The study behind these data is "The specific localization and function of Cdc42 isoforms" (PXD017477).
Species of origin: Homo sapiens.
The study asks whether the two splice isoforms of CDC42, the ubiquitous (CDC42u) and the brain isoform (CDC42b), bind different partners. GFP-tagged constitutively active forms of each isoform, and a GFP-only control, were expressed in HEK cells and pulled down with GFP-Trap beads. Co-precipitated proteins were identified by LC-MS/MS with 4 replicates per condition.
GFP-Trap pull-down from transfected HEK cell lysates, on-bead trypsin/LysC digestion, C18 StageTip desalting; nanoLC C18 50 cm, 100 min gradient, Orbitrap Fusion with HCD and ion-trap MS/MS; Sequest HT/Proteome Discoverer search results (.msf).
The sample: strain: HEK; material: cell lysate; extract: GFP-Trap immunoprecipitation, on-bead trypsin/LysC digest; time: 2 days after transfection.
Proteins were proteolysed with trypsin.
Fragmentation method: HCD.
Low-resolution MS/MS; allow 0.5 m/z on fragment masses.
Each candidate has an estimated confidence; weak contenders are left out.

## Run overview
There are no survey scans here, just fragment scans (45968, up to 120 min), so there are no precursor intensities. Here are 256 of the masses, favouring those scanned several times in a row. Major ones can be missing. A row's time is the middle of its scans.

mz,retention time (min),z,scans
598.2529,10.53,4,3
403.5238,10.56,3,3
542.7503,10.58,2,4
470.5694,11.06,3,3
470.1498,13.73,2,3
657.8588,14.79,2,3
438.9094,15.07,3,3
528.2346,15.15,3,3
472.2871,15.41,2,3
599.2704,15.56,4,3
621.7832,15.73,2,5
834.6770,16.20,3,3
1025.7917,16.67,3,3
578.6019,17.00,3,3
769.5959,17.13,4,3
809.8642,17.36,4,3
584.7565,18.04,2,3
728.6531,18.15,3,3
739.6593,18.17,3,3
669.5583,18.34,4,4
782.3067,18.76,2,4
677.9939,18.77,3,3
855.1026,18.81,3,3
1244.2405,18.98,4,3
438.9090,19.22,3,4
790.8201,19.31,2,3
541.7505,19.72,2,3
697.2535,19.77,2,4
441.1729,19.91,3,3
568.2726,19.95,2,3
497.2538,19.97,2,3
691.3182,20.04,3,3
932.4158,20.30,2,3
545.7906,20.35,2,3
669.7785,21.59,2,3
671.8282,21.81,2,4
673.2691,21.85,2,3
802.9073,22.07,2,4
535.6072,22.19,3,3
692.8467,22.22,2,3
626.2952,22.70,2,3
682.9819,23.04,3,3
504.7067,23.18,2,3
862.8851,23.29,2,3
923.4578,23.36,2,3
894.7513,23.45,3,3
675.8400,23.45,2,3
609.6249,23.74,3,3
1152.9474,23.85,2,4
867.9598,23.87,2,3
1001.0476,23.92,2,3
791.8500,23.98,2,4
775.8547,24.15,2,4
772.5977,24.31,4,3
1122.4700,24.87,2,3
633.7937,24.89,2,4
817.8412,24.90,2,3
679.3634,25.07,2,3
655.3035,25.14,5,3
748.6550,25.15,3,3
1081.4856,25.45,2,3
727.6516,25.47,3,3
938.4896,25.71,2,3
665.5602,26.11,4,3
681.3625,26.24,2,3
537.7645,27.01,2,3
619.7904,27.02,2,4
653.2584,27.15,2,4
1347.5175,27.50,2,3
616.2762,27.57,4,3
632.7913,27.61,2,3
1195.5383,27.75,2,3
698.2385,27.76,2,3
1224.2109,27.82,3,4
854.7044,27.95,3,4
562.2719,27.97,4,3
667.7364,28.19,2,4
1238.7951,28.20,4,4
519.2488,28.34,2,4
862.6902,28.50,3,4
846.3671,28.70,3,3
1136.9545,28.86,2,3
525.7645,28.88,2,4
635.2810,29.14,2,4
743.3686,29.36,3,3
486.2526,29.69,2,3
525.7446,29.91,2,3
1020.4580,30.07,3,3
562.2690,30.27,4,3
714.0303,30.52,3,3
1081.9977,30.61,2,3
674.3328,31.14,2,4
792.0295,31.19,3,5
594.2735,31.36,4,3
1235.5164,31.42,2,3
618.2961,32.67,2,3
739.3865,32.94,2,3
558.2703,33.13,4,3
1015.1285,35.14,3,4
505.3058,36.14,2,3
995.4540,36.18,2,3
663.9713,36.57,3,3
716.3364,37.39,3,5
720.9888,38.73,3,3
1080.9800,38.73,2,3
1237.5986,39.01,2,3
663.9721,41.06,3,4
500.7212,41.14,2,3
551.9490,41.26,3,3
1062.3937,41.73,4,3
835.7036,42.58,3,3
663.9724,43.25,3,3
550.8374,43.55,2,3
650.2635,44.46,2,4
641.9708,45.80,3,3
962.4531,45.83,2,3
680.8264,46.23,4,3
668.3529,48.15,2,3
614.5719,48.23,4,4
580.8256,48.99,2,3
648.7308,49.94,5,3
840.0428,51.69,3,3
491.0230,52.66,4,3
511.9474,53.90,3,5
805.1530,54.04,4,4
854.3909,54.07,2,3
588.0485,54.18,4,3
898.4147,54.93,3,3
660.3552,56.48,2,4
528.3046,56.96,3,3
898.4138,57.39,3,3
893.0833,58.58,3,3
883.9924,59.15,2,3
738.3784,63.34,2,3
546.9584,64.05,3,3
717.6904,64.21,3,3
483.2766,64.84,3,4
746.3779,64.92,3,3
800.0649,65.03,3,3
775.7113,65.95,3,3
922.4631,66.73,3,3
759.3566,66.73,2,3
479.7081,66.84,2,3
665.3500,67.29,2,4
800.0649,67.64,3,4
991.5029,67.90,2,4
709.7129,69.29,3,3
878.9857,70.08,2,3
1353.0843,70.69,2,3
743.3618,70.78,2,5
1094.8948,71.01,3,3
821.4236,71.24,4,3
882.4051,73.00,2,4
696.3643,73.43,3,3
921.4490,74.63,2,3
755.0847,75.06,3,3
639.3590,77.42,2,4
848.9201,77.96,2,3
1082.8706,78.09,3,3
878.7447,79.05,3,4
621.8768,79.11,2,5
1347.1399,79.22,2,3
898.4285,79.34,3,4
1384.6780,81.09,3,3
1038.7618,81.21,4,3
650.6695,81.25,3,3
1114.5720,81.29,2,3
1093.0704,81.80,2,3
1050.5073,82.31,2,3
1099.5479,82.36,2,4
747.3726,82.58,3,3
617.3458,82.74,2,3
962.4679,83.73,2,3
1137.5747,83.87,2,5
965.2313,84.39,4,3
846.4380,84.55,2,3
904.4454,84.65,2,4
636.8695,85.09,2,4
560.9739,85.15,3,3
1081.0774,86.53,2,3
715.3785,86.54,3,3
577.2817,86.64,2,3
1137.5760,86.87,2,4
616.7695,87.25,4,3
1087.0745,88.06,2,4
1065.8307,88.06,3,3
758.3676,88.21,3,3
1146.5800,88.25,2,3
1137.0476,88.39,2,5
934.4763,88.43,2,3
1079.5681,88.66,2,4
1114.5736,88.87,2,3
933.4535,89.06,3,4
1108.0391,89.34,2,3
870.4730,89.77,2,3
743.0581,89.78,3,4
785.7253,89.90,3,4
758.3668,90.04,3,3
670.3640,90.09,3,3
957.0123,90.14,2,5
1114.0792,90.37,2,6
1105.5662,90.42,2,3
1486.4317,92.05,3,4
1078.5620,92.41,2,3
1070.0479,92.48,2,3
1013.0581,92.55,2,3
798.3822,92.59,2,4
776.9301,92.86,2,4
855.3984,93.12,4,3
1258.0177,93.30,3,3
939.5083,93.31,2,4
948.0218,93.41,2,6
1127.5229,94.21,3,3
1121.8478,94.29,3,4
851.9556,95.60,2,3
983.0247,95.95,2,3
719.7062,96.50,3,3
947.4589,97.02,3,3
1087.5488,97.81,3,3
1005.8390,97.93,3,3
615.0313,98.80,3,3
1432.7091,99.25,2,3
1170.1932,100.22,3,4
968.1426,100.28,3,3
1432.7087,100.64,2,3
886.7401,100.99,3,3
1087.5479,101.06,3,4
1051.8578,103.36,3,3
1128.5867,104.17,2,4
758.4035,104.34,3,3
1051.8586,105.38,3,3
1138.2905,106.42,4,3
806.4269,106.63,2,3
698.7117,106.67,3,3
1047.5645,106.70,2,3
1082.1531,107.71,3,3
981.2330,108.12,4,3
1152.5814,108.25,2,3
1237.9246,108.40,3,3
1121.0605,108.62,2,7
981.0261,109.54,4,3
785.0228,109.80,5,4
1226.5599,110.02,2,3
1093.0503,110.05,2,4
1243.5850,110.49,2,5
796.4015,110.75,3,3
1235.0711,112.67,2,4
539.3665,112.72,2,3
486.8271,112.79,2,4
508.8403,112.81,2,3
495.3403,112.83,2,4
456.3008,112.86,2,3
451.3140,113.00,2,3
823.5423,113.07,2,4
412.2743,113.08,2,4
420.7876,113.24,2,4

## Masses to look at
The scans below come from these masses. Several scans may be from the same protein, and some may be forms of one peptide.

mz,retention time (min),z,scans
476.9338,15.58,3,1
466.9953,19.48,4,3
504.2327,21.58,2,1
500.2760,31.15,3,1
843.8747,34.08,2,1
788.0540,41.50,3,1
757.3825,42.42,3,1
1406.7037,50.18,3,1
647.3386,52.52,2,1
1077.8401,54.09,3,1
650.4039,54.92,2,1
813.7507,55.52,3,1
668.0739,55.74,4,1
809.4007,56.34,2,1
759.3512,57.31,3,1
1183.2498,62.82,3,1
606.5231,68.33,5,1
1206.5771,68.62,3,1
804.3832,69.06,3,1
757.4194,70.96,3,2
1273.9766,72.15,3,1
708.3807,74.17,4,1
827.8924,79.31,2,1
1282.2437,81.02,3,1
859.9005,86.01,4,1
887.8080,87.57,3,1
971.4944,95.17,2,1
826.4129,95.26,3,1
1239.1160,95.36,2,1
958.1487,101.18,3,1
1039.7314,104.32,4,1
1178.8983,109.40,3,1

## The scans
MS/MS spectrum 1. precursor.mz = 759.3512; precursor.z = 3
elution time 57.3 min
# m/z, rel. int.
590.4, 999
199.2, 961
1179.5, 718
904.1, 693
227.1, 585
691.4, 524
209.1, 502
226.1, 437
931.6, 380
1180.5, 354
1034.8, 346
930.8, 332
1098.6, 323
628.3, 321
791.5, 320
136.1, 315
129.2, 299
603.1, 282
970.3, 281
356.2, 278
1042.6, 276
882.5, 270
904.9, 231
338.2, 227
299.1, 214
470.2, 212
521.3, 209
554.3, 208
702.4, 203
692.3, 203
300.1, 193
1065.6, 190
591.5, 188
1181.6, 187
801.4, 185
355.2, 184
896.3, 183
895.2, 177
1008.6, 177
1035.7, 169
Assignment: ILENPQSLSDPNNYHEFCR
Estimated confidence: 90%
Source protein: Exportin-7 (XPO7, Q9UIA9)
Assigned peaks:
| m/z | ion |
|---|---|
| 136.1 | Y immonium |
| 199.2 | a2 |
| 209.1 | b2-H2O |
| 227.1 | b2 |
| 338.2 | b3-H2O |
| 356.2 | b3 |
| 470.2 | b4 |
| 554.3 | y4 |
| 590.4 | y9(2+) |
| 603.1 | y15(3+) |
| 691.4 | y5 or y11(2+) |
| 791.5 | y13(2+) |
| 904.1 | y15(2+) |
| 1042.6 | b18-H2O(2+) |
| 1179.5 | y9 |
| 1180.5 | y9 M+1 |

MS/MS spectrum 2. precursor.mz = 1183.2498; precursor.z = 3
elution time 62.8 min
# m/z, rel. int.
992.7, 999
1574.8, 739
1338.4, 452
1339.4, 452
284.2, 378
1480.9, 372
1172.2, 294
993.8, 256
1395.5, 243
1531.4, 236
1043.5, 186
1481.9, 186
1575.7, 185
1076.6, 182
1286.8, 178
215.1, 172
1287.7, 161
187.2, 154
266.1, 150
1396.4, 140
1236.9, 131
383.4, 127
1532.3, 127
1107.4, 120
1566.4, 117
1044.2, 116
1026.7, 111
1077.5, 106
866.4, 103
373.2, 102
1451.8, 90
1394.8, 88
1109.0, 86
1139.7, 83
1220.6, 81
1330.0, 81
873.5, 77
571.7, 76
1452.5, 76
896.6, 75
Assignment: ITSVSTGNLCTEEQTPPPRPEAYPIPTQTYTR
Estimated confidence: 90%
Source protein: Afadin (AFDN, P55196)
Assigned peaks:
| m/z | ion |
|---|---|
| 187.2 | a2 |
| 215.1 | b2 |
| 284.2 | b3-H2O |
| 373.2 | a4 |
| 383.4 | b4-H2O |
| 866.4 | y7 |
| 873.5 | b9 |
| 992.7 | y17(2+) |
| 1043.5 | y18(2+) |
| 1076.6 | y9 |
| 1107.4 | y19(2+) |
| 1236.9 | b23(2+) |
| 1286.8 | y22(2+) |
| 1338.4 | y23(2+) |
| 1394.8 | y24(2+) |
| 1451.8 | y25(2+) |

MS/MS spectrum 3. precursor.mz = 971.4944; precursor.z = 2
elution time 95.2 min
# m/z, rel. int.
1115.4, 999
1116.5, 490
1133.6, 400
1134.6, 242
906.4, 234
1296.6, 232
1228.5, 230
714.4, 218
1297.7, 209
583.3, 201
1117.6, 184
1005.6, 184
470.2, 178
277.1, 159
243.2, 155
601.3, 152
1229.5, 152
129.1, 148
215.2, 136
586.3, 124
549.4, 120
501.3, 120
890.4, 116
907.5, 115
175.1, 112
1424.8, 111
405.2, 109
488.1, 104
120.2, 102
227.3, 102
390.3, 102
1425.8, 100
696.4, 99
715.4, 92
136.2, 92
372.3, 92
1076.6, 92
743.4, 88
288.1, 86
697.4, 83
Assignment: LLSALCILPQPEDMNER
Estimated confidence: 85%
Source protein: Protein diaphanous homolog 1 (DIAPH1, O60610)
Assigned peaks:
| m/z | ion |
|---|---|
| 175.1 | y1 |
| 227.3 | b2 |
| 549.4 | y4 or y9-H2O(2+) |
| 583.3 | b6-H2O |
| 601.3 | b6 |
| 696.4 | b7-H2O |
| 714.4 | b7 |
| 715.4 | b7 M+1 |
| 890.4 | y7 |
| 1115.4 | y9 |
| 1116.5 | y9 M+1 |
| 1228.5 | y10 |
| 1229.5 | y10 M+1 |

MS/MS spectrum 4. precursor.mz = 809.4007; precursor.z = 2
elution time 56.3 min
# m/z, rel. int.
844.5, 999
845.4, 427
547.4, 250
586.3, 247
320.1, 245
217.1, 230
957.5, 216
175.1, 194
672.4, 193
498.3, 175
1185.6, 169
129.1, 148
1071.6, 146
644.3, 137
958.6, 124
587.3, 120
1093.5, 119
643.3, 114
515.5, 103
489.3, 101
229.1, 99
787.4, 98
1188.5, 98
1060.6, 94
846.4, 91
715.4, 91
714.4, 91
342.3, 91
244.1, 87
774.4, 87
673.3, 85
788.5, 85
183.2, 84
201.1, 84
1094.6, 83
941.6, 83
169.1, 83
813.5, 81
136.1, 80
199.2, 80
Assignment: SECLNNIGDSSPLIR
Estimated confidence: 90%
Source protein: Transportin-1 (TNPO1, Q92973)
Assigned peaks:
| m/z | ion |
|---|---|
| 175.1 | y1 |
| 199.2 | b2-H2O |
| 217.1 | b2 |
| 320.1 | b3 |
| 498.3 | y4 |
| 643.3 | b6-H2O |
| 644.3 | b6-NH3 |
| 672.4 | y6 |
| 673.3 | y6 M+1 |
| 774.4 | b7 |
| 787.4 | y7 |
| 813.5 | b8-H2O |
| 844.5 | y8 |
| 845.4 | y8 M+1 |
| 957.5 | y9 |
| 958.6 | y9 M+1 |
| 1071.6 | y10 |
| 1185.6 | y11 |

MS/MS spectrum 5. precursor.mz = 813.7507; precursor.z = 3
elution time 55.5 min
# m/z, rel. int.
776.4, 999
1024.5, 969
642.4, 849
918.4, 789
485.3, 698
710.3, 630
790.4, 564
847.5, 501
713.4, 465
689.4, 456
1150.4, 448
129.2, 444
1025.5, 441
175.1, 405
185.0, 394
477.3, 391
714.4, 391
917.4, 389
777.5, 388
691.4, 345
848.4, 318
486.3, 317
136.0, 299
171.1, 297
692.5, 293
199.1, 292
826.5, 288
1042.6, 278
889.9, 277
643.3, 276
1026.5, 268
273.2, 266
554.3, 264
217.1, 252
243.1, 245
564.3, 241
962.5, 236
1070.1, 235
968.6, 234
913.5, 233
Assignment: RQQQLAGNGAPFEESLAPLQER
Estimated confidence: 90%
Source protein: Signal transducer and activator of transcription 6 (STAT6, P42226)
Assigned peaks:
| m/z | ion |
|---|---|
| 129.2 | a1 |
| 175.1 | y1 |
| 273.2 | y4(2+) |
| 477.3 | b9(2+) |
| 642.4 | y5 |
| 643.3 | y5 M+1 |
| 713.4 | y6 |
| 826.5 | y7 |
| 913.5 | y8 |
| 1024.5 | b10 |
| 1025.5 | b10 M+1 |
| 1042.6 | y9 |

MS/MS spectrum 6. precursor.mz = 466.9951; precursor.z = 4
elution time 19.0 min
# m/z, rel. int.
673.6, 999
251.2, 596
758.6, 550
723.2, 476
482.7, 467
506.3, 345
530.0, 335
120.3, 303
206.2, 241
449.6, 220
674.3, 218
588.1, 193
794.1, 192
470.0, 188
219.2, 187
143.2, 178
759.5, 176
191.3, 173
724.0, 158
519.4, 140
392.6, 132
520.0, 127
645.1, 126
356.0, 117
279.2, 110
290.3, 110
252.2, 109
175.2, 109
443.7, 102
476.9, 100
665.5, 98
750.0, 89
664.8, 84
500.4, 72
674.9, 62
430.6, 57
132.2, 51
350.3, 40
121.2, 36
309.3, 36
Assignment: HDPAPRNPAPHGVSWVK
Estimated confidence: 70%
Source protein: Ras and Rab interactor-like protein (RINL, Q6ZS11), if the peptide is right
Assigned peaks:
| m/z | ion |
|---|---|
| 350.3 | b3 |
| 443.7 | b8(2+) or b13-H2O(3+) |
| 482.7 | y13(3+) |
| 506.3 | y14(3+) |
| 519.4 | y4 |
| 664.8 | b13-H2O(2+) |
| 673.6 | b13(2+) |
| 674.3 | b6 or y12(2+) |
| 723.2 | y13(2+) |
| 758.6 | y14(2+) |

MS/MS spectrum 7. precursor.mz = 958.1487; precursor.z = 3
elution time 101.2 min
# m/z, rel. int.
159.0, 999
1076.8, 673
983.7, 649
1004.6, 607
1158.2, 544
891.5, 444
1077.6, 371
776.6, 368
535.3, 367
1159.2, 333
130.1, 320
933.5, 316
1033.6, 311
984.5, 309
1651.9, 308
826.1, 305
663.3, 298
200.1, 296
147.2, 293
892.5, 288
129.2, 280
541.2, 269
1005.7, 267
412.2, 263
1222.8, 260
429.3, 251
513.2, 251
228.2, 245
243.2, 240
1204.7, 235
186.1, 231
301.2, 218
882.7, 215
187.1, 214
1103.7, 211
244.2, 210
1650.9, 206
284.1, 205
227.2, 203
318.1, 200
Assignment: WGGQEYSVTTLSEDDTVLDLKQFLK
Estimated confidence: 99%
Source protein: Ubiquitin-like domain-containing CTD phosphatase 1 (UBLCP1, Q8WVY7)
Assigned peaks:
| m/z | ion |
|---|---|
| 129.2 | y1-H2O |
| 147.2 | y1 |
| 159.0 | W immonium |
| 243.2 | y2-NH3 |
| 301.2 | b3 |
| 412.2 | b4-NH3 |
| 429.3 | b4 |
| 535.3 | y4 |
| 541.2 | b5-NH3 |
| 663.3 | y5 |
| 776.6 | y6 |
| 826.1 | y14(2+) |
| 882.7 | y15(2+) |
| 891.5 | y7 |
| 892.5 | y7 M+1 |
| 983.7 | y17(2+) |
| 1004.6 | y8 |
| 1005.7 | y8 M+1 |
| 1076.8 | y19(2+) |
| 1103.7 | y9 |
| 1158.2 | y20(2+) |
| 1204.7 | y10 |
| 1222.8 | y21(2+) |
| 1650.9 | y14 |

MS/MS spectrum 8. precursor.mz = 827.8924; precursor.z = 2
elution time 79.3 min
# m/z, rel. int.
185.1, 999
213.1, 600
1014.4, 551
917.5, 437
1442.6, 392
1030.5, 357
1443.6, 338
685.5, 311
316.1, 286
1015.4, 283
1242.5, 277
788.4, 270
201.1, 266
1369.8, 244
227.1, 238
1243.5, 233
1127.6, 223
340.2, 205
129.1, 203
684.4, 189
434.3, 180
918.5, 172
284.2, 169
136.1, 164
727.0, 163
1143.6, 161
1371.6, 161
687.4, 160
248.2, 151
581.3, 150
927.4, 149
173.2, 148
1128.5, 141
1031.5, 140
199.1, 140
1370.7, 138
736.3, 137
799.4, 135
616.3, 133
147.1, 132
Assignment: LVAEDLSQDCFWTK
Estimated confidence: 90%
Source protein: Protein diaphanous homolog 1 (DIAPH1, O60610)
Assigned peaks:
| m/z | ion |
|---|---|
| 129.1 | y1-H2O |
| 147.1 | y1 |
| 185.1 | a2 |
| 213.1 | b2 |
| 248.2 | y2 |
| 284.2 | b3 |
| 434.3 | y3 |
| 581.3 | y4 |
| 684.4 | y5 |
| 799.4 | y6 |
| 927.4 | y7 |
| 1014.4 | y8 |
| 1015.4 | y8 M+1 |
| 1127.6 | y9 |
| 1128.5 | y9 M+1 |
| 1242.5 | y10 |
| 1243.5 | y10 M+1 |
| 1371.6 | y11 |
| 1442.6 | y12 |
| 1443.6 | y12 M+1 |

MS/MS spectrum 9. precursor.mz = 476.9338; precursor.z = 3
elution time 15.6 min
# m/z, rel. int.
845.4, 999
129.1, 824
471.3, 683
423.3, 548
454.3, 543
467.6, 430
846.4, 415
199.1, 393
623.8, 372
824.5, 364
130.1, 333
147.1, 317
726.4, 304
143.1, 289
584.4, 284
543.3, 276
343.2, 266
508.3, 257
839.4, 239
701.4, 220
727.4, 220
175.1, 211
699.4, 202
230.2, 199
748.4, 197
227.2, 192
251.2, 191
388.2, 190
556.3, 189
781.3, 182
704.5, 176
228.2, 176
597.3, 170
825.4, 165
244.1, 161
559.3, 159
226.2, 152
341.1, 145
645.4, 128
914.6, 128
Assignment: KDNLIPCKEAGLK
Estimated confidence: 90%
Source protein: 55 kDa erythrocyte membrane protein (MPP1, Q00013)
Assigned peaks:
| m/z | ion |
|---|---|
| 129.1 | y1-H2O |
| 147.1 | y1 |
| 226.2 | b2-H2O |
| 227.2 | b2-NH3 or b4-H2O(2+) |
| 244.1 | b2 |
| 341.1 | b3-NH3 or b6(2+) |
| 388.2 | y4 |
| 423.3 | y8(2+) |
| 454.3 | b4-NH3 |
| 556.3 | a5 |
| 584.4 | b5 |
| 645.4 | y6 |
| 748.4 | y7 |
| 845.4 | y8 |
| 846.4 | y8 M+1 |

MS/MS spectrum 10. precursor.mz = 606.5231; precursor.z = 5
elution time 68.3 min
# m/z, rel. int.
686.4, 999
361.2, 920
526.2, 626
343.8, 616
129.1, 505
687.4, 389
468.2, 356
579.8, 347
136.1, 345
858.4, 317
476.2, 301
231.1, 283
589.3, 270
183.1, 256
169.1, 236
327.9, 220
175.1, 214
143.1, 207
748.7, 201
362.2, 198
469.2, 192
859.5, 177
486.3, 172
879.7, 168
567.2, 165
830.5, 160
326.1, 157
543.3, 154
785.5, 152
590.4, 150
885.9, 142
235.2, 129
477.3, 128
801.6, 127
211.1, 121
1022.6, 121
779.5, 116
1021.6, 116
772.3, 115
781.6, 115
Assignment: GYKHPVLLLHPLGGWTKDDDVPLDWR as its M+1 isotope
Estimated confidence: 90%
Source protein: Bifunctional 3'-phosphoadenosine 5'-phosphosulfate synthase 2 (PAPSS2, O95340)
Assigned peaks:
| m/z | ion |
|---|---|
| 136.1 | Y immonium |
| 175.1 | y1 |
| 343.8 | y5(2+) |
| 361.2 | y2 |
| 362.2 | y2 M+1 |
| 468.2 | b4-H2O |
| 476.2 | y3 |
| 477.3 | y3 M+1 |
| 486.3 | b4 |
| 579.8 | b10(2+) |
| 589.3 | y4 |
| 686.4 | y5 |
| 687.4 | y5 M+1 |
| 748.7 | b20(3+) |
| 781.6 | b21(3+) |
| 785.5 | y6 |
| 830.5 | y14(2+) |
| 885.9 | b16(2+) |
| 1021.6 | b9 |

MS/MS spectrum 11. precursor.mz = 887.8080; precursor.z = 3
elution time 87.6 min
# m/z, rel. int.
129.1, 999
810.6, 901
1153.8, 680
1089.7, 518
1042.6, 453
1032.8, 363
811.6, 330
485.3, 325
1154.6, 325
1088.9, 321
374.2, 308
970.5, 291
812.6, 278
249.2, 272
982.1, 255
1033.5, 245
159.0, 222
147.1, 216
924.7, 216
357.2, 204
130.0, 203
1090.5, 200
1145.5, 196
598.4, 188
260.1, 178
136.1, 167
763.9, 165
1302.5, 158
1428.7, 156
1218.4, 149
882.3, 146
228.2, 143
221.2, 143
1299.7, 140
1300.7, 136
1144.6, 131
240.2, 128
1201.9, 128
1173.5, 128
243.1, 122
Assignment: GGLKELTDLDYRPIAMQSLWNIK
Estimated confidence: 99%
Source protein: Phosphatidylinositol 3,4,5-trisphosphate 5-phosphatase 2 (INPPL1, O15357)
Assigned peaks:
| m/z | ion |
|---|---|
| 129.1 | y1-H2O |
| 136.1 | Y immonium |
| 147.1 | y1 |
| 159.0 | W immonium |
| 228.2 | b3 |
| 243.1 | y2-NH3 or b5(2+) |
| 260.1 | y2 |
| 357.2 | y3-NH3 |
| 374.2 | y3 |
| 485.3 | b5 |
| 598.4 | b6 |
| 810.6 | y13(2+) |
| 924.7 | y15(2+) |
| 982.1 | y16(2+) |
| 1032.8 | y17(2+) |
| 1042.6 | b10 or b19-H2O(2+) |
| 1088.9 | y18(2+) |
| 1090.5 | y9 |
| 1144.6 | b20(2+) or y19-H2O(2+) |
| 1153.8 | y19(2+) |
| 1201.9 | b21(2+) |
| 1302.5 | y22(2+) |

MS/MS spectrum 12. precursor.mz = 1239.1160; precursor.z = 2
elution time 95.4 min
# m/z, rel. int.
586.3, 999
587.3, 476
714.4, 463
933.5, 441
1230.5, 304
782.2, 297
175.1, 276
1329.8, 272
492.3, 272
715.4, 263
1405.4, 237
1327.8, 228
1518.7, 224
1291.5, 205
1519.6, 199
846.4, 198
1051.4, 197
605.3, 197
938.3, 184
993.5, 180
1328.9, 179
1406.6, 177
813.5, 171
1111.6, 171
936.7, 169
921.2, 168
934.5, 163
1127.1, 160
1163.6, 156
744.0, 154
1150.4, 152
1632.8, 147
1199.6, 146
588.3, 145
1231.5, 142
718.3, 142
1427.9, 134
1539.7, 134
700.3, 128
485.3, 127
Assignment: FATGDIIQIINKDDSNWWQGR
Estimated confidence: 99%
Source protein: 55 kDa erythrocyte membrane protein (MPP1, Q00013)
Assigned peaks:
| m/z | ion |
|---|---|
| 175.1 | y1 |
| 492.3 | b5 |
| 605.3 | b6 |
| 700.3 | b7-H2O |
| 714.4 | y5-H2O |
| 718.3 | b7 |
| 846.4 | y6 or b8 |
| 933.5 | y7 |
| 934.5 | y7 M+1 |
| 993.5 | y16(2+) |
| 1163.6 | y9 |
| 1230.5 | precursor-H2O(2+) |
| 1291.5 | y10 |
| 1518.7 | y12 |
| 1519.6 | y12 M+1 |

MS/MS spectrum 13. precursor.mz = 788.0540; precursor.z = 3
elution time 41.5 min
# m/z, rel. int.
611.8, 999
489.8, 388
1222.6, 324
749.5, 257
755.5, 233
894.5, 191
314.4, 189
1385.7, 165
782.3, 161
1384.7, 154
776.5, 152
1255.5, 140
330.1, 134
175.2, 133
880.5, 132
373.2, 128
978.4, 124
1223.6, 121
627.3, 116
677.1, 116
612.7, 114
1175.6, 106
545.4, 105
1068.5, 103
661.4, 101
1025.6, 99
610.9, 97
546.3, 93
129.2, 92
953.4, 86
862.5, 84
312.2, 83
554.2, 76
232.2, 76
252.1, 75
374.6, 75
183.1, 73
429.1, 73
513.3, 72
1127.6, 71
Assignment: SERPPTILMTEEPSS[Phospho]PKGAVR
Estimated confidence: 80%
Alternatives: SERPPTILMTEEPS[Phospho]SPKGAVR (prob. 5%)
Source protein: F-actin-uncapping protein LRRC16A (CARMIL1, Q5VZK9)
Assigned peaks (first sequence):
| m/z | ion |
|---|---|
| 175.2 | y1 |
| 314.4 | y6(2+) |
| 373.2 | b3 |
| 489.8 | y9(2+) |
| 545.4 | y10-H2O(2+) |
| 554.2 | y10(2+) |
| 611.8 | b16(3+) |
| 627.3 | y6 |
| 755.5 | precursor-H3PO4(3+) |
| 880.5 | y9-H3PO4 |
| 894.5 | b8 |
| 978.4 | y9 |
| 1025.6 | b9 |
| 1255.5 | b11 |
| 1384.7 | b12 |
| 1385.7 | b12 M+1 |

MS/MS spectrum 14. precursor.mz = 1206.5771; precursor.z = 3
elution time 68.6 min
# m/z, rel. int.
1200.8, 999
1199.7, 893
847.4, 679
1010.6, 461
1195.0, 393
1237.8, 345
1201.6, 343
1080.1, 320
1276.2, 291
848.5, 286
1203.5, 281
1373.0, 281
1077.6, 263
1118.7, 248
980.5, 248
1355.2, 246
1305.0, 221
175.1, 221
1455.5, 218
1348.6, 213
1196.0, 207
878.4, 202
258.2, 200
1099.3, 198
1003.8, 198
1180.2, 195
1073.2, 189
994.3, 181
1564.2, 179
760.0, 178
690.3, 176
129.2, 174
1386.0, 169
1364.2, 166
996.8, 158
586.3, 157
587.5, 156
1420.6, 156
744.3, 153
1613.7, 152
Assignment: EQMEKDIQDNKFIEAGQFNDNLYGTSIQSVR
Estimated confidence: 60%
Source protein: Disks large homolog 3 (DLG3, Q92796), if the peptide is right
Assigned peaks:
| m/z | ion |
|---|---|
| 175.1 | y1 |
| 258.2 | b2 |
| 744.3 | b6-NH3 |
| 847.4 | y8 |
| 848.5 | y8 M+1 |
| 1010.6 | y9 |
| 1077.6 | y28(3+) |
| 1200.8 | precursor-H2O(3+) |
| 1203.5 | a10 |
| 1237.8 | y11 |
| 1305.0 | b22(2+) |
| 1373.0 | y24(2+) |
| 1386.0 | b23(2+) |
| 1613.7 | y14 |

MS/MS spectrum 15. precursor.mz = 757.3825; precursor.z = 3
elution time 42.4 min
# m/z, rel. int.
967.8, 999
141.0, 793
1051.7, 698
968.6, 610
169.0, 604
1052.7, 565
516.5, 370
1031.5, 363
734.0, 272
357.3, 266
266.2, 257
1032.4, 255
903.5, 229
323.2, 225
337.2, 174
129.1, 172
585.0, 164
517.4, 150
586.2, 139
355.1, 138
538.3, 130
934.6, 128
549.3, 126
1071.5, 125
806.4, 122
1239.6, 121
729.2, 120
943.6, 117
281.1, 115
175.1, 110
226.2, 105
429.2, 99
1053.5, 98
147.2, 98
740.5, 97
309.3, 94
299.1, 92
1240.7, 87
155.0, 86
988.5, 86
Assignment: APPAPPKPEPGEAPGASQCMPLK
Estimated confidence: 90%
Source protein: ETS domain-containing transcription factor ERF (ERF, P50548)
Assigned peaks:
| m/z | ion |
|---|---|
| 129.1 | y1-H2O |
| 141.0 | a2 |
| 147.2 | y1 |
| 169.0 | b2 |
| 266.2 | b3 |
| 337.2 | b4 |
| 357.3 | y3 |
| 516.5 | y10(2+) |
| 585.0 | b12(2+) |
| 734.0 | y22(3+) |
| 806.4 | y7 |
| 934.6 | y9 |
| 967.8 | y19(2+) |
| 1031.5 | y10 |
| 1032.4 | y10 M+1 |
| 1051.7 | y21(2+) |
| 1239.6 | b13 |
| 1240.7 | b13 M+1 |

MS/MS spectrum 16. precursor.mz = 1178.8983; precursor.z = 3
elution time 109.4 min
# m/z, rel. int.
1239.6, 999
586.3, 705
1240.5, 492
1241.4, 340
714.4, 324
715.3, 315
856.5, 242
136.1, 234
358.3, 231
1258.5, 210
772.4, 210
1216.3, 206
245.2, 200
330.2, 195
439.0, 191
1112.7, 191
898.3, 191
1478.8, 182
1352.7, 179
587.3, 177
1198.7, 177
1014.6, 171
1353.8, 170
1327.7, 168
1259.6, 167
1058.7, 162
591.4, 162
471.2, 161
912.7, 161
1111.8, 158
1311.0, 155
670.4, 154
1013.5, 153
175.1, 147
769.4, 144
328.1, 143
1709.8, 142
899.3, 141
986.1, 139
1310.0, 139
Assignment: SDGREVQLEEDPDLQLPFLLPEDGYSCDVVR as its M+1 isotope
Estimated confidence: 90%
Source protein: Afadin (AFDN, P55196)
Assigned peaks:
| m/z | ion |
|---|---|
| 136.1 | Y immonium |
| 175.1 | y1 or a2 |
| 471.2 | y4-NH3 |
| 591.4 | y5 |
| 772.4 | b7 |
| 856.5 | b15(2+) |
| 898.3 | y8 |
| 899.3 | y8 M+1 |
| 1013.5 | y9 |
| 1014.6 | b9 |
| 1239.6 | y11 |
| 1240.5 | y11 M+1 |
| 1258.5 | b11 |
| 1259.6 | b11 M+1 |
| 1327.7 | a12 |
| 1352.7 | y12 |
| 1353.8 | y12 M+1 |
| 1709.8 | y15 |

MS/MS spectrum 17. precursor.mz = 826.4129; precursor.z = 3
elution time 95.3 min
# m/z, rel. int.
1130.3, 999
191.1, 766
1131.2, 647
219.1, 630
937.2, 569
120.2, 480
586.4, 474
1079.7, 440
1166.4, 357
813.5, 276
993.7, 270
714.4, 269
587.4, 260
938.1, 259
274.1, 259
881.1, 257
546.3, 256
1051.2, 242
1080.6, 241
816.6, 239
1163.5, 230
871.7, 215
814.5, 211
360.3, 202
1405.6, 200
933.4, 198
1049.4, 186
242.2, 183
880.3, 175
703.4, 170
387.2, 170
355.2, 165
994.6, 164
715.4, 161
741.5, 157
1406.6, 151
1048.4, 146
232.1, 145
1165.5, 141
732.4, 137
The same neutral mass as scan 12, at another charge and at about the same time. Shared peaks include scan 12's y7, y9 and y16(2+).
Assignment: FATGDIIQIINKDDSNWWQGR
Estimated confidence: 99%
Source protein: 55 kDa erythrocyte membrane protein (MPP1, Q00013)
Assigned peaks:
| m/z | ion |
|---|---|
| 120.2 | F immonium |
| 191.1 | a2 |
| 219.1 | b2 |
| 232.1 | y2 |
| 360.3 | y3 |
| 546.3 | y4 |
| 703.4 | y11(2+) |
| 732.4 | y5 |
| 816.6 | b15(2+) or y13(2+) |
| 880.3 | y14(2+) |
| 933.4 | y7 |
| 937.2 | y15(2+) |
| 993.7 | y16(2+) |
| 1048.4 | y8 |
| 1051.2 | y17(2+) |
| 1079.7 | y18(2+) |
| 1130.3 | y19(2+) |
| 1163.5 | y9 |
| 1165.5 | y20(2+) |
| 1405.6 | y11 |
| 1406.6 | y11 M+1 |

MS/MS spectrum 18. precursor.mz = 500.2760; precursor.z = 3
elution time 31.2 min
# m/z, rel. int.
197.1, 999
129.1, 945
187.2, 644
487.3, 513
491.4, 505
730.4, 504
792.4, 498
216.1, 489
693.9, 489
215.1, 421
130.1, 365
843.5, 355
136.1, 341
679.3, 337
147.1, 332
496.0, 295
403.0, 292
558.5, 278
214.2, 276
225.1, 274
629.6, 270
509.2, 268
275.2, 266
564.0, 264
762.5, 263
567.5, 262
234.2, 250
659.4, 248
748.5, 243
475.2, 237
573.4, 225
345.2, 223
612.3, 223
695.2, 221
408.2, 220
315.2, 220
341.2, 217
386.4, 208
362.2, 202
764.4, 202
Assignment: ELEANVLATAPDKK
Estimated confidence: 99%
Source protein: Structural maintenance of chromosomes protein 4 (SMC4, Q9NTJ3)
Assigned peaks:
| m/z | ion |
|---|---|
| 129.1 | y1-H2O |
| 147.1 | y1 |
| 215.1 | a2 |
| 225.1 | b2-H2O |
| 275.2 | y2 |
| 487.3 | y4 |
| 558.5 | y5 |
| 659.4 | y6 |
| 730.4 | y7 |
| 843.5 | y8 |

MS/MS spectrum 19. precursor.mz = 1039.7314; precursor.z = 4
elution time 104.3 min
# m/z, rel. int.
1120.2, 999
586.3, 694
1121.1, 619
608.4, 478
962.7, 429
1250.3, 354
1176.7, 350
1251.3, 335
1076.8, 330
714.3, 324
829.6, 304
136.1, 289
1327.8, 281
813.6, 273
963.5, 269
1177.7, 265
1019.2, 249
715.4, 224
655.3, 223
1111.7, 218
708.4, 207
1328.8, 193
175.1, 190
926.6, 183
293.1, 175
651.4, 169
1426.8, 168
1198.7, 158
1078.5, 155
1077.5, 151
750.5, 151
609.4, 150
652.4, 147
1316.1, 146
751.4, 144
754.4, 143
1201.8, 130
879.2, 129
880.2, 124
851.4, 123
Assignment: YEEGLVHNGWDDLEFLSDITEEDLEEAGVQDPAHKR
Estimated confidence: 90%
Source protein: Phosphatidylinositol 3,4,5-trisphosphate 5-phosphatase 2 (INPPL1, O15357)
Assigned peaks:
| m/z | ion |
|---|---|
| 136.1 | Y immonium |
| 175.1 | y1 |
| 293.1 | b2 |
| 608.4 | y5 |
| 609.4 | y5 M+1 |
| 708.4 | b12(2+) |
| 829.6 | b14(2+) |
| 851.4 | y7 |
| 962.7 | y17(2+) |
| 1019.2 | y18(2+) |
| 1076.8 | y19(2+) |
| 1078.5 | y10 |
| 1120.2 | y20(2+) |
| 1176.7 | y21(2+) |
| 1250.3 | y22(2+) |

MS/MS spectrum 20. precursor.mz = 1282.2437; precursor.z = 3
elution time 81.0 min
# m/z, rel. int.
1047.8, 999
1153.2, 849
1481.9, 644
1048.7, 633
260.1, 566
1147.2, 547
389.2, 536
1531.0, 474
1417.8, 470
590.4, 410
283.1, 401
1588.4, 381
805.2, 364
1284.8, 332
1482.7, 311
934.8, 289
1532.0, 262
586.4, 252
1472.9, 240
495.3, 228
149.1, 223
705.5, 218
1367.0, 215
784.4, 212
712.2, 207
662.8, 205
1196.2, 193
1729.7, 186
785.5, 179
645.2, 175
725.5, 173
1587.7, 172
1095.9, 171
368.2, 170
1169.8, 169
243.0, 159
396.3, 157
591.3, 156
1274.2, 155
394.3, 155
Assignment: unknown

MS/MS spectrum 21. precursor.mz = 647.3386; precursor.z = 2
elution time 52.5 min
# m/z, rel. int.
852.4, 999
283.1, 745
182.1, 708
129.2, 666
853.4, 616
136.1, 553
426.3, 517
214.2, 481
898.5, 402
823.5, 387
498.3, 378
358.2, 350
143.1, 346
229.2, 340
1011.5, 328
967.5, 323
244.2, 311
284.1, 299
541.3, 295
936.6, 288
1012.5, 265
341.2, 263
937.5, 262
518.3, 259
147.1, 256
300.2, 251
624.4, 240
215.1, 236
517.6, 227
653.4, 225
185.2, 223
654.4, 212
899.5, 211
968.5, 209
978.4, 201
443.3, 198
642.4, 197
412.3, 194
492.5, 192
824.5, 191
Assignment: GGNELGLKEITY
Estimated confidence: 99%
Source protein: Leucine carboxyl methyltransferase 1 (LCMT1, Q9UIC8)
Assigned peaks:
| m/z | ion |
|---|---|
| 136.1 | Y immonium |
| 182.1 | y1 |
| 229.2 | b3 |
| 283.1 | y2 |
| 341.2 | b4-NH3 |
| 358.2 | b4 |
| 412.3 | y7(2+) |
| 443.3 | a5 |
| 624.4 | b7-NH3 |
| 653.4 | y5 |
| 823.5 | y7 |
| 824.5 | y7 M+1 |
| 898.5 | b9 |
| 899.5 | b9 M+1 |
| 936.6 | y8 |
| 1011.5 | b10 |
| 1012.5 | b10 M+1 |

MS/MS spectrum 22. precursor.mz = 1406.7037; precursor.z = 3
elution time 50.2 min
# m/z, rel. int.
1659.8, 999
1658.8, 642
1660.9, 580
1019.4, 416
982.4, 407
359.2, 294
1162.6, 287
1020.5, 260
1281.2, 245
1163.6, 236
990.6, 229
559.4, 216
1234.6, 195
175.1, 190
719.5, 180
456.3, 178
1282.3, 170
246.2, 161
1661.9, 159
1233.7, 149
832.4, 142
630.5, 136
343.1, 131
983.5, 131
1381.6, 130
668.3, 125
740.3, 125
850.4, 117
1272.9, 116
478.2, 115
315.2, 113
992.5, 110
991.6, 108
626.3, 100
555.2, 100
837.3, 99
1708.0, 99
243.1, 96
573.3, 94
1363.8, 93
Assignment: unidentified

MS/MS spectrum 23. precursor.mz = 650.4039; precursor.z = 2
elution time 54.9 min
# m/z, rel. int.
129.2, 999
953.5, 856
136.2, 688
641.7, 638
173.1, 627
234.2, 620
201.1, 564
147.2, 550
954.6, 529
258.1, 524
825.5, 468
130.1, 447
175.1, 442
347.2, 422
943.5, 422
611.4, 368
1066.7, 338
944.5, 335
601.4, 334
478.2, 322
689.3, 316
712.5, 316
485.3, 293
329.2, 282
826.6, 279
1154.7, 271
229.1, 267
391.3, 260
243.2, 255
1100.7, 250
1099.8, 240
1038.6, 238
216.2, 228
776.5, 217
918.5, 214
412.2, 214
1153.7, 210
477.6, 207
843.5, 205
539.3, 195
Assignment: RLLLDTLQLSK
Estimated confidence: 99%
Source protein: Phosphatidylinositol 3,4,5-trisphosphate 5-phosphatase 2 (INPPL1, O15357)
Assigned peaks:
| m/z | ion |
|---|---|
| 129.2 | a1 or y1-H2O |
| 147.2 | y1 |
| 216.2 | y2-H2O |
| 234.2 | y2 |
| 329.2 | y3-H2O |
| 347.2 | y3 |
| 477.6 | b8(2+) |
| 611.4 | b5 |
| 641.7 | precursor-H2O(2+) |
| 689.3 | y6 |
| 712.5 | b6 |
| 825.5 | b7 |
| 826.6 | b7 M+1 |
| 953.5 | b8 |
| 954.6 | b8 M+1 |
| 1038.6 | a9 |
| 1066.7 | b9 |
| 1153.7 | b10 |

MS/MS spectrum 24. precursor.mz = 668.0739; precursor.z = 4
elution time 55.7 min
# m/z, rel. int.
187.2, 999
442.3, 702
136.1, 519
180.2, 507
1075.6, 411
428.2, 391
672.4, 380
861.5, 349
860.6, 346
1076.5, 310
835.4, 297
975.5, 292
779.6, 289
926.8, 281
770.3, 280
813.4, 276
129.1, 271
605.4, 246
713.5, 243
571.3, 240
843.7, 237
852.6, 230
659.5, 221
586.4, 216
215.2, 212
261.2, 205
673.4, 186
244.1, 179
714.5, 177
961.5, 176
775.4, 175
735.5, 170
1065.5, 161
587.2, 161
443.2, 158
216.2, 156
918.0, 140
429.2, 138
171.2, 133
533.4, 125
Assignment: TLQETNMMYMHNTVSLEEELKK
Estimated confidence: 90%
Source protein: Protein Hook homolog 1 (HOOK1, Q9UJC3)
Assigned peaks:
| m/z | ion |
|---|---|
| 129.1 | y1-H2O |
| 136.1 | Y immonium |
| 187.2 | a2 |
| 215.2 | b2 |
| 775.4 | y6 |
| 779.6 | y13(2+) |
| 860.6 | y14(2+) |
| 926.8 | y15(2+) |
| 975.5 | y8 |

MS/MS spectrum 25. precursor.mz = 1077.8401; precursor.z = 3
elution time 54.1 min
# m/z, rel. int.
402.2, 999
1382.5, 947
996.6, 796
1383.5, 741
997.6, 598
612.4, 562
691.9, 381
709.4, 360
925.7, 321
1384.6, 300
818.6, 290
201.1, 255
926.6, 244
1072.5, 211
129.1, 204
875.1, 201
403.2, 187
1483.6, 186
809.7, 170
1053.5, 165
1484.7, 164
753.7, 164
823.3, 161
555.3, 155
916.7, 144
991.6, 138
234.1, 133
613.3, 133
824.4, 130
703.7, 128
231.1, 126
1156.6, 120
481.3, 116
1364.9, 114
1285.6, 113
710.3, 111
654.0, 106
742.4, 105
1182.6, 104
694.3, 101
Assignment: IKETKEVYEGEVTELTPCETENPMGGYGK
Estimated confidence: 90%
Source protein: RuvB-like 1 (RUVBL1, Q9Y265)
Assigned peaks:
| m/z | ion |
|---|---|
| 129.1 | y1-H2O |
| 481.3 | y5 |
| 612.4 | y6 |
| 613.3 | y6 M+1 |
| 654.0 | b11(2+) |
| 691.9 | y13(2+) |
| 703.7 | b12(2+) |
| 709.4 | y7 |
| 710.3 | y7 M+1 |
| 742.4 | y14(2+) |
| 809.7 | b14-H2O(2+) |
| 818.6 | b14(2+) |
| 823.3 | y8 |
| 875.1 | b15(2+) |
| 916.7 | b16-H2O(2+) |
| 925.7 | b16(2+) |
| 991.6 | b8 |
| 1053.5 | y10 |
| 1182.6 | y11 |
| 1285.6 | y12 |
| 1382.5 | y13 |
| 1383.5 | y13 M+1 |
| 1483.6 | y14 |
| 1484.7 | y14 M+1 |

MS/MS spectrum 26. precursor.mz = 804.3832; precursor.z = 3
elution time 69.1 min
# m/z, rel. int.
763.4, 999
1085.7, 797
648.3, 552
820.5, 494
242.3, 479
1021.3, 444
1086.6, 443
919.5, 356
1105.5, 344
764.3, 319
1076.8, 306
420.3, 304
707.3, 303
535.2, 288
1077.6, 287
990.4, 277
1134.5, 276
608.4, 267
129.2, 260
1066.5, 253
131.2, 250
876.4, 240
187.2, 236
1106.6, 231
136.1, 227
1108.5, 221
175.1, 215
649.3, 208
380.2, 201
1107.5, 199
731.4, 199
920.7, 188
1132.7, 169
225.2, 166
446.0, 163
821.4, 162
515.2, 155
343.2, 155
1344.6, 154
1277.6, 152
Assignment: IQEAYREMLTADNLDIDNMR
Estimated confidence: 99%
Source protein: Pseudouridylate synthase 7 homolog (PUS7, Q96PZ0)
Assigned peaks:
| m/z | ion |
|---|---|
| 136.1 | Y immonium |
| 175.1 | y1 |
| 225.2 | b2-NH3 |
| 242.3 | b2 |
| 343.2 | a3 |
| 420.3 | y3 |
| 446.0 | b7(2+) |
| 535.2 | y4 |
| 648.3 | y5 |
| 649.3 | y5 M+1 |
| 763.4 | y6 |
| 764.3 | y6 M+1 |
| 876.4 | y7 |
| 990.4 | y8 |
| 1021.3 | y17(2+) |
| 1085.7 | y18(2+) |
| 1105.5 | y9 |
| 1106.6 | y9 M+1 |
| 1134.5 | b9 |
| 1277.6 | y11 |

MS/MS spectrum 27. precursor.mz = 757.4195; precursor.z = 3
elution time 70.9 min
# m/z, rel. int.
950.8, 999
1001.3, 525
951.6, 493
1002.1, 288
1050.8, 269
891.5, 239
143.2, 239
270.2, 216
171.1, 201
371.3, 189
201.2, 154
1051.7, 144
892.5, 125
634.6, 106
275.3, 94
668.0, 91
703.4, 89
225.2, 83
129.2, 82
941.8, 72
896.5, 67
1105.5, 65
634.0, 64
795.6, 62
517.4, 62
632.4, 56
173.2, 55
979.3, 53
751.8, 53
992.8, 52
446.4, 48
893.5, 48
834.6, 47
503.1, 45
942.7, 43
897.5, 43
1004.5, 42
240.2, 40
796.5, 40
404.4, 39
Assignment: AGQEPSPKPGTDVIPAAPRKPR as its M+1 isotope
Estimated confidence: 35%
Source protein: FLYWCH-type zinc finger-containing protein 1 (FLYWCH1, Q4VC44), if the peptide is right
Assigned peaks:
| m/z | ion |
|---|---|
| 129.2 | b2 |
| 240.2 | b3-NH3 |
| 1050.8 | b11 |
| 1051.7 | b11 M+1 |

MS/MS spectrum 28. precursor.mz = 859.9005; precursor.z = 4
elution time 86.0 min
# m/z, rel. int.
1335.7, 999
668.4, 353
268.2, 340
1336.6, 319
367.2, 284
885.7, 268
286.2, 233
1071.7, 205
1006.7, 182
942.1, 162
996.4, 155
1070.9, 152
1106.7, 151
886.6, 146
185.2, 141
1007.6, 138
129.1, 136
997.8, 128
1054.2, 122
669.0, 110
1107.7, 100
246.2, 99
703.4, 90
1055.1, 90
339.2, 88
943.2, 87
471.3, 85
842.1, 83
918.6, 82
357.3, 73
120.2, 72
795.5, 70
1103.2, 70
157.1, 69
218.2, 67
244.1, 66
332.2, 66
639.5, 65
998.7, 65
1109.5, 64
Assignment: LDKNPNLGEDQ[Deamidated]AEEISDELMEFSLKDQEAK
Estimated confidence: 40%
Alternatives: LDKNPNLGEDQAEEISDELMEFSLKDQEAK as its M+1 isotope (prob. 25%); LDKNPN[Deamidated]LGEDQAEEISDELMEFSLKDQEAK (prob. 15%)
Source protein: M-phase inducer phosphatase 3 (CDC25C, P30307), if the peptide is right
Assigned peaks (first sequence):
| m/z | ion |
|---|---|
| 120.2 | F immonium |
| 129.1 | y1-H2O |
| 218.2 | y2 |
| 339.2 | b3-H2O |
| 357.3 | b3 |
| 471.3 | b4 |
| 795.5 | b7 |
| 842.1 | y14(2+) |
| 885.7 | y15(2+) |
| 918.6 | y8 |
| 942.1 | y16(2+) |
| 997.8 | y17-H2O(2+) |
| 1006.7 | y17(2+) |
| 1070.9 | y18(2+) |
| 1106.7 | y19(2+) |

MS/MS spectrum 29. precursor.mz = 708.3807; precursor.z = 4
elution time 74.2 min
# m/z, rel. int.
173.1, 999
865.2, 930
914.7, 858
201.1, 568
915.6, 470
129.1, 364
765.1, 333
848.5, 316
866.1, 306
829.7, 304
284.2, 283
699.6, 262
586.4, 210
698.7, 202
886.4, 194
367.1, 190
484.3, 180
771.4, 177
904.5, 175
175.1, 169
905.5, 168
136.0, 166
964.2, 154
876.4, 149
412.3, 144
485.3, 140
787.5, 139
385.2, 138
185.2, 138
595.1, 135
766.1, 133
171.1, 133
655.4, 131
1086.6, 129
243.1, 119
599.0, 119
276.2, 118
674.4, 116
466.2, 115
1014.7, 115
Assignment: SLESCPGETVVAEDPAGLKVPLLLHQK
Estimated confidence: 90%
Source protein: Transcription termination factor 2 (TTF2, Q9UNY4)
Assigned peaks:
| m/z | ion |
|---|---|
| 129.1 | y1-H2O |
| 173.1 | a2 |
| 201.1 | b2 |
| 412.3 | y3 |
| 595.1 | y10(2+) |
| 674.4 | b7 |
| 765.1 | y14(2+) |
| 771.4 | y22(3+) |
| 829.7 | y15(2+) |
| 848.5 | y7 |
| 865.2 | y16(2+) |
| 876.4 | a9 |
| 886.4 | b9-H2O |
| 904.5 | b9 |
| 914.7 | y17(2+) |
| 964.2 | y18(2+) |
| 1014.7 | y19(2+) |

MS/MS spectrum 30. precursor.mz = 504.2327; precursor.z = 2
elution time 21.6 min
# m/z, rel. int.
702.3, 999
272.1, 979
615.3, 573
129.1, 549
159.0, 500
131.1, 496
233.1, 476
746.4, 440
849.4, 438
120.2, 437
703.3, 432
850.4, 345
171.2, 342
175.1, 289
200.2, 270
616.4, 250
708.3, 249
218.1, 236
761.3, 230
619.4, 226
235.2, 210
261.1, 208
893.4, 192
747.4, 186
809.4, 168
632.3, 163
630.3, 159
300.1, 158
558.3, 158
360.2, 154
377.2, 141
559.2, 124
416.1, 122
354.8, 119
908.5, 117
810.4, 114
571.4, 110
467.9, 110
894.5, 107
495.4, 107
Assignment: SAFSGGYYR
Estimated confidence: 70%
Alternatives: SAM[Oxidation]SGASQPR (prob. 15%)
Assigned peaks (first sequence):
| m/z | ion |
|---|---|
| 120.2 | F immonium |
| 131.1 | a2 |
| 159.0 | b2 |
| 175.1 | y1 |
| 495.4 | precursor-H2O(2+) |
| 558.3 | y4 |
| 615.3 | y5 |
| 616.4 | y5 M+1 |
| 702.3 | y6 |
| 703.3 | y6 M+1 |
| 849.4 | y7 |

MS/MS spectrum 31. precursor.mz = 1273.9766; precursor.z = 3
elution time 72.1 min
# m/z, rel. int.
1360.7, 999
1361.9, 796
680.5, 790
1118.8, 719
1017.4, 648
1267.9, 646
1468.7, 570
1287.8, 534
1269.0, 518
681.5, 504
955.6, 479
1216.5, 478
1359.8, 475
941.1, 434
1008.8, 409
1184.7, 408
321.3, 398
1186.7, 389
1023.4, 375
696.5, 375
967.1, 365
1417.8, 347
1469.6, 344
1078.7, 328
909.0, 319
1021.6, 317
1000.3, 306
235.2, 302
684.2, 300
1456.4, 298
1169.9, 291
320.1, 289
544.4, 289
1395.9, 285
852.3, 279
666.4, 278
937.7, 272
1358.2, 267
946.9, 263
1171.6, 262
Assignment: GDFFPPERPQQLPHGLGGIGMGLGPGGQPIDANHLNK as its M+1 isotope
Estimated confidence: 85%
Source protein: Heterogeneous nuclear ribonucleoprotein M (HNRNPM, P52272)
Assigned peaks:
| m/z | ion |
|---|---|
| 320.1 | b3 |
| 696.5 | y6 |
| 852.3 | b15(2+) |
| 909.0 | b16(2+) |
| 937.7 | b17(2+) |
| 1021.6 | y9 |
| 1171.6 | b10 |
| 1216.5 | y35(3+) |
| 1267.9 | precursor-H2O(3+) |
| 1360.7 | y13 |
| 1361.9 | y13 M+1 |
| 1395.9 | b12-NH3 |
| 1417.8 | y14 |

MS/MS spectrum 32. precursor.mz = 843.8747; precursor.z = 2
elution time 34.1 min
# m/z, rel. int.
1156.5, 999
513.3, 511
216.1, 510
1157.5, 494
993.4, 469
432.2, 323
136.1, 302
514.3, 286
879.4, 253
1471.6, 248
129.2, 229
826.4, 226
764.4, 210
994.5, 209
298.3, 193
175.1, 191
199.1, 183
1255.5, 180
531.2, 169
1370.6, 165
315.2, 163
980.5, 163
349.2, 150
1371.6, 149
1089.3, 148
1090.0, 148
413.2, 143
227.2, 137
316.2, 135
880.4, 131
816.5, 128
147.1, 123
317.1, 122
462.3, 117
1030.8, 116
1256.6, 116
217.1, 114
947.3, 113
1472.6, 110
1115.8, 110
Assignment: SQTDVYNDSTNLACR
Estimated confidence: 90%
Source protein: Spastin (SPAST, Q9UBP0)
Assigned peaks:
| m/z | ion |
|---|---|
| 136.1 | Y immonium |
| 175.1 | y1 |
| 199.1 | b2-NH3 |
| 216.1 | b2 |
| 317.1 | b3 |
| 349.2 | y3 |
| 432.2 | b4 |
| 462.3 | y4 |
| 513.3 | b5-H2O |
| 531.2 | b5 |
| 764.4 | y7 |
| 879.4 | y8 |
| 880.4 | y8 M+1 |
| 993.4 | y9 |
| 994.5 | y9 M+1 |
| 1156.5 | y10 |
| 1157.5 | y10 M+1 |
| 1255.5 | y11 |
| 1256.6 | y11 M+1 |
| 1370.6 | y12 |
| 1371.6 | y12 M+1 |
| 1471.6 | y13 |
| 1472.6 | y13 M+1 |

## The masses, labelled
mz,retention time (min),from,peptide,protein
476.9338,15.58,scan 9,KDNLIPCKEAGLK,MPP1
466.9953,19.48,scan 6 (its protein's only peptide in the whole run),HDPAPRNPAPHGVSWVK (uncertain),"RINL, if the peptide is right (rests on one peptide)"
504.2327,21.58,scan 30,SAFSGGYYR (uncertain),-
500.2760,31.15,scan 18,ELEANVLATAPDKK,SMC4
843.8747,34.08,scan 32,SQTDVYNDSTNLACR,SPAST
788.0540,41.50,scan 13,SERPPTILMTEEPSS[Phospho]PKGAVR (site uncertain),CARMIL1
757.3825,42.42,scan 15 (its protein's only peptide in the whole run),APPAPPKPEPGEAPGASQCMPLK,ERF (rests on one peptide)
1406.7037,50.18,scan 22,not assigned,-
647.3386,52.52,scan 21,GGNELGLKEITY,LCMT1
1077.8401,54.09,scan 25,IKETKEVYEGEVTELTPCETENPMGGYGK,RUVBL1
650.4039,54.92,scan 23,RLLLDTLQLSK,INPPL1
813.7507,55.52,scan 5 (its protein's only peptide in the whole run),RQQQLAGNGAPFEESLAPLQER,STAT6 (rests on one peptide)
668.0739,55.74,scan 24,TLQETNMMYMHNTVSLEEELKK,HOOK1
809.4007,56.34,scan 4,SECLNNIGDSSPLIR,TNPO1
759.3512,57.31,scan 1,ILENPQSLSDPNNYHEFCR,XPO7
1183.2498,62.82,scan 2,ITSVSTGNLCTEEQTPPPRPEAYPIPTQTYTR,AFDN
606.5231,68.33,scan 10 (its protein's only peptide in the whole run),GYKHPVLLLHPLGGWTKDDDVPLDWR as its M+1 isotope,PAPSS2 (rests on one peptide)
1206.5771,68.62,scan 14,EQMEKDIQDNKFIEAGQFNDNLYGTSIQSVR (uncertain),"DLG3, if the peptide is right"
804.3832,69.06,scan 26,IQEAYREMLTADNLDIDNMR,PUS7
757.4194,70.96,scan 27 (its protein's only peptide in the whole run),AGQEPSPKPGTDVIPAAPRKPR as its M+1 isotope (only a guess),"FLYWCH1, if the peptide is right (rests on one peptide)"
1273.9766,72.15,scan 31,GDFFPPERPQQLPHGLGGIGMGLGPGGQPIDANHLNK as its M+1 isotope,HNRNPM
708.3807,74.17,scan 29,SLESCPGETVVAEDPAGLKVPLLLHQK,TTF2
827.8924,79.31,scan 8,LVAEDLSQDCFWTK,DIAPH1
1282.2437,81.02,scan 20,not assigned,-
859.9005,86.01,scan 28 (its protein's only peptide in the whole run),LDKNPNLGEDQ[Deamidated]AEEISDELMEFSLKDQEAK (only a guess),"CDC25C, if the peptide is right (rests on one peptide)"
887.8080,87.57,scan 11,GGLKELTDLDYRPIAMQSLWNIK,INPPL1
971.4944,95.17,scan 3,LLSALCILPQPEDMNER,DIAPH1
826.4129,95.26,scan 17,FATGDIIQIINKDDSNWWQGR,MPP1
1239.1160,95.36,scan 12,FATGDIIQIINKDDSNWWQGR,MPP1
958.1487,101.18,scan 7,WGGQEYSVTTLSEDDTVLDLKQFLK,UBLCP1
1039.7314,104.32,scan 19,YEEGLVHNGWDDLEFLSDITEEDLEEAGVQDPAHKR,INPPL1
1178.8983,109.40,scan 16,SDGREVQLEEDPDLQLPFLLPEDGYSCDVVR as its M+1 isotope,AFDN

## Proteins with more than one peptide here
- Scans 2 and 16: 2 peptides of Afadin (AFDN, P55196). These scans cover residues 916-946 and 1197-1228 of its 1824 residues.
- Scans 3 and 8: 2 peptides of Protein diaphanous homolog 1 (DIAPH1, O60610). These scans cover residues 262-278 and 787-800 of its 1272 residues.
- Scans 9, 12 and 17: 2 peptides of 55 kDa erythrocyte membrane protein (MPP1, Q00013). These scans cover residues 173-206 of its 466 residues.
- Scans 11, 19 and 23: 3 peptides of Phosphatidylinositol 3,4,5-trisphosphate 5-phosphatase 2 (INPPL1, O15357). These scans cover residues 487-509 and 1213-1258 of its 1258 residues.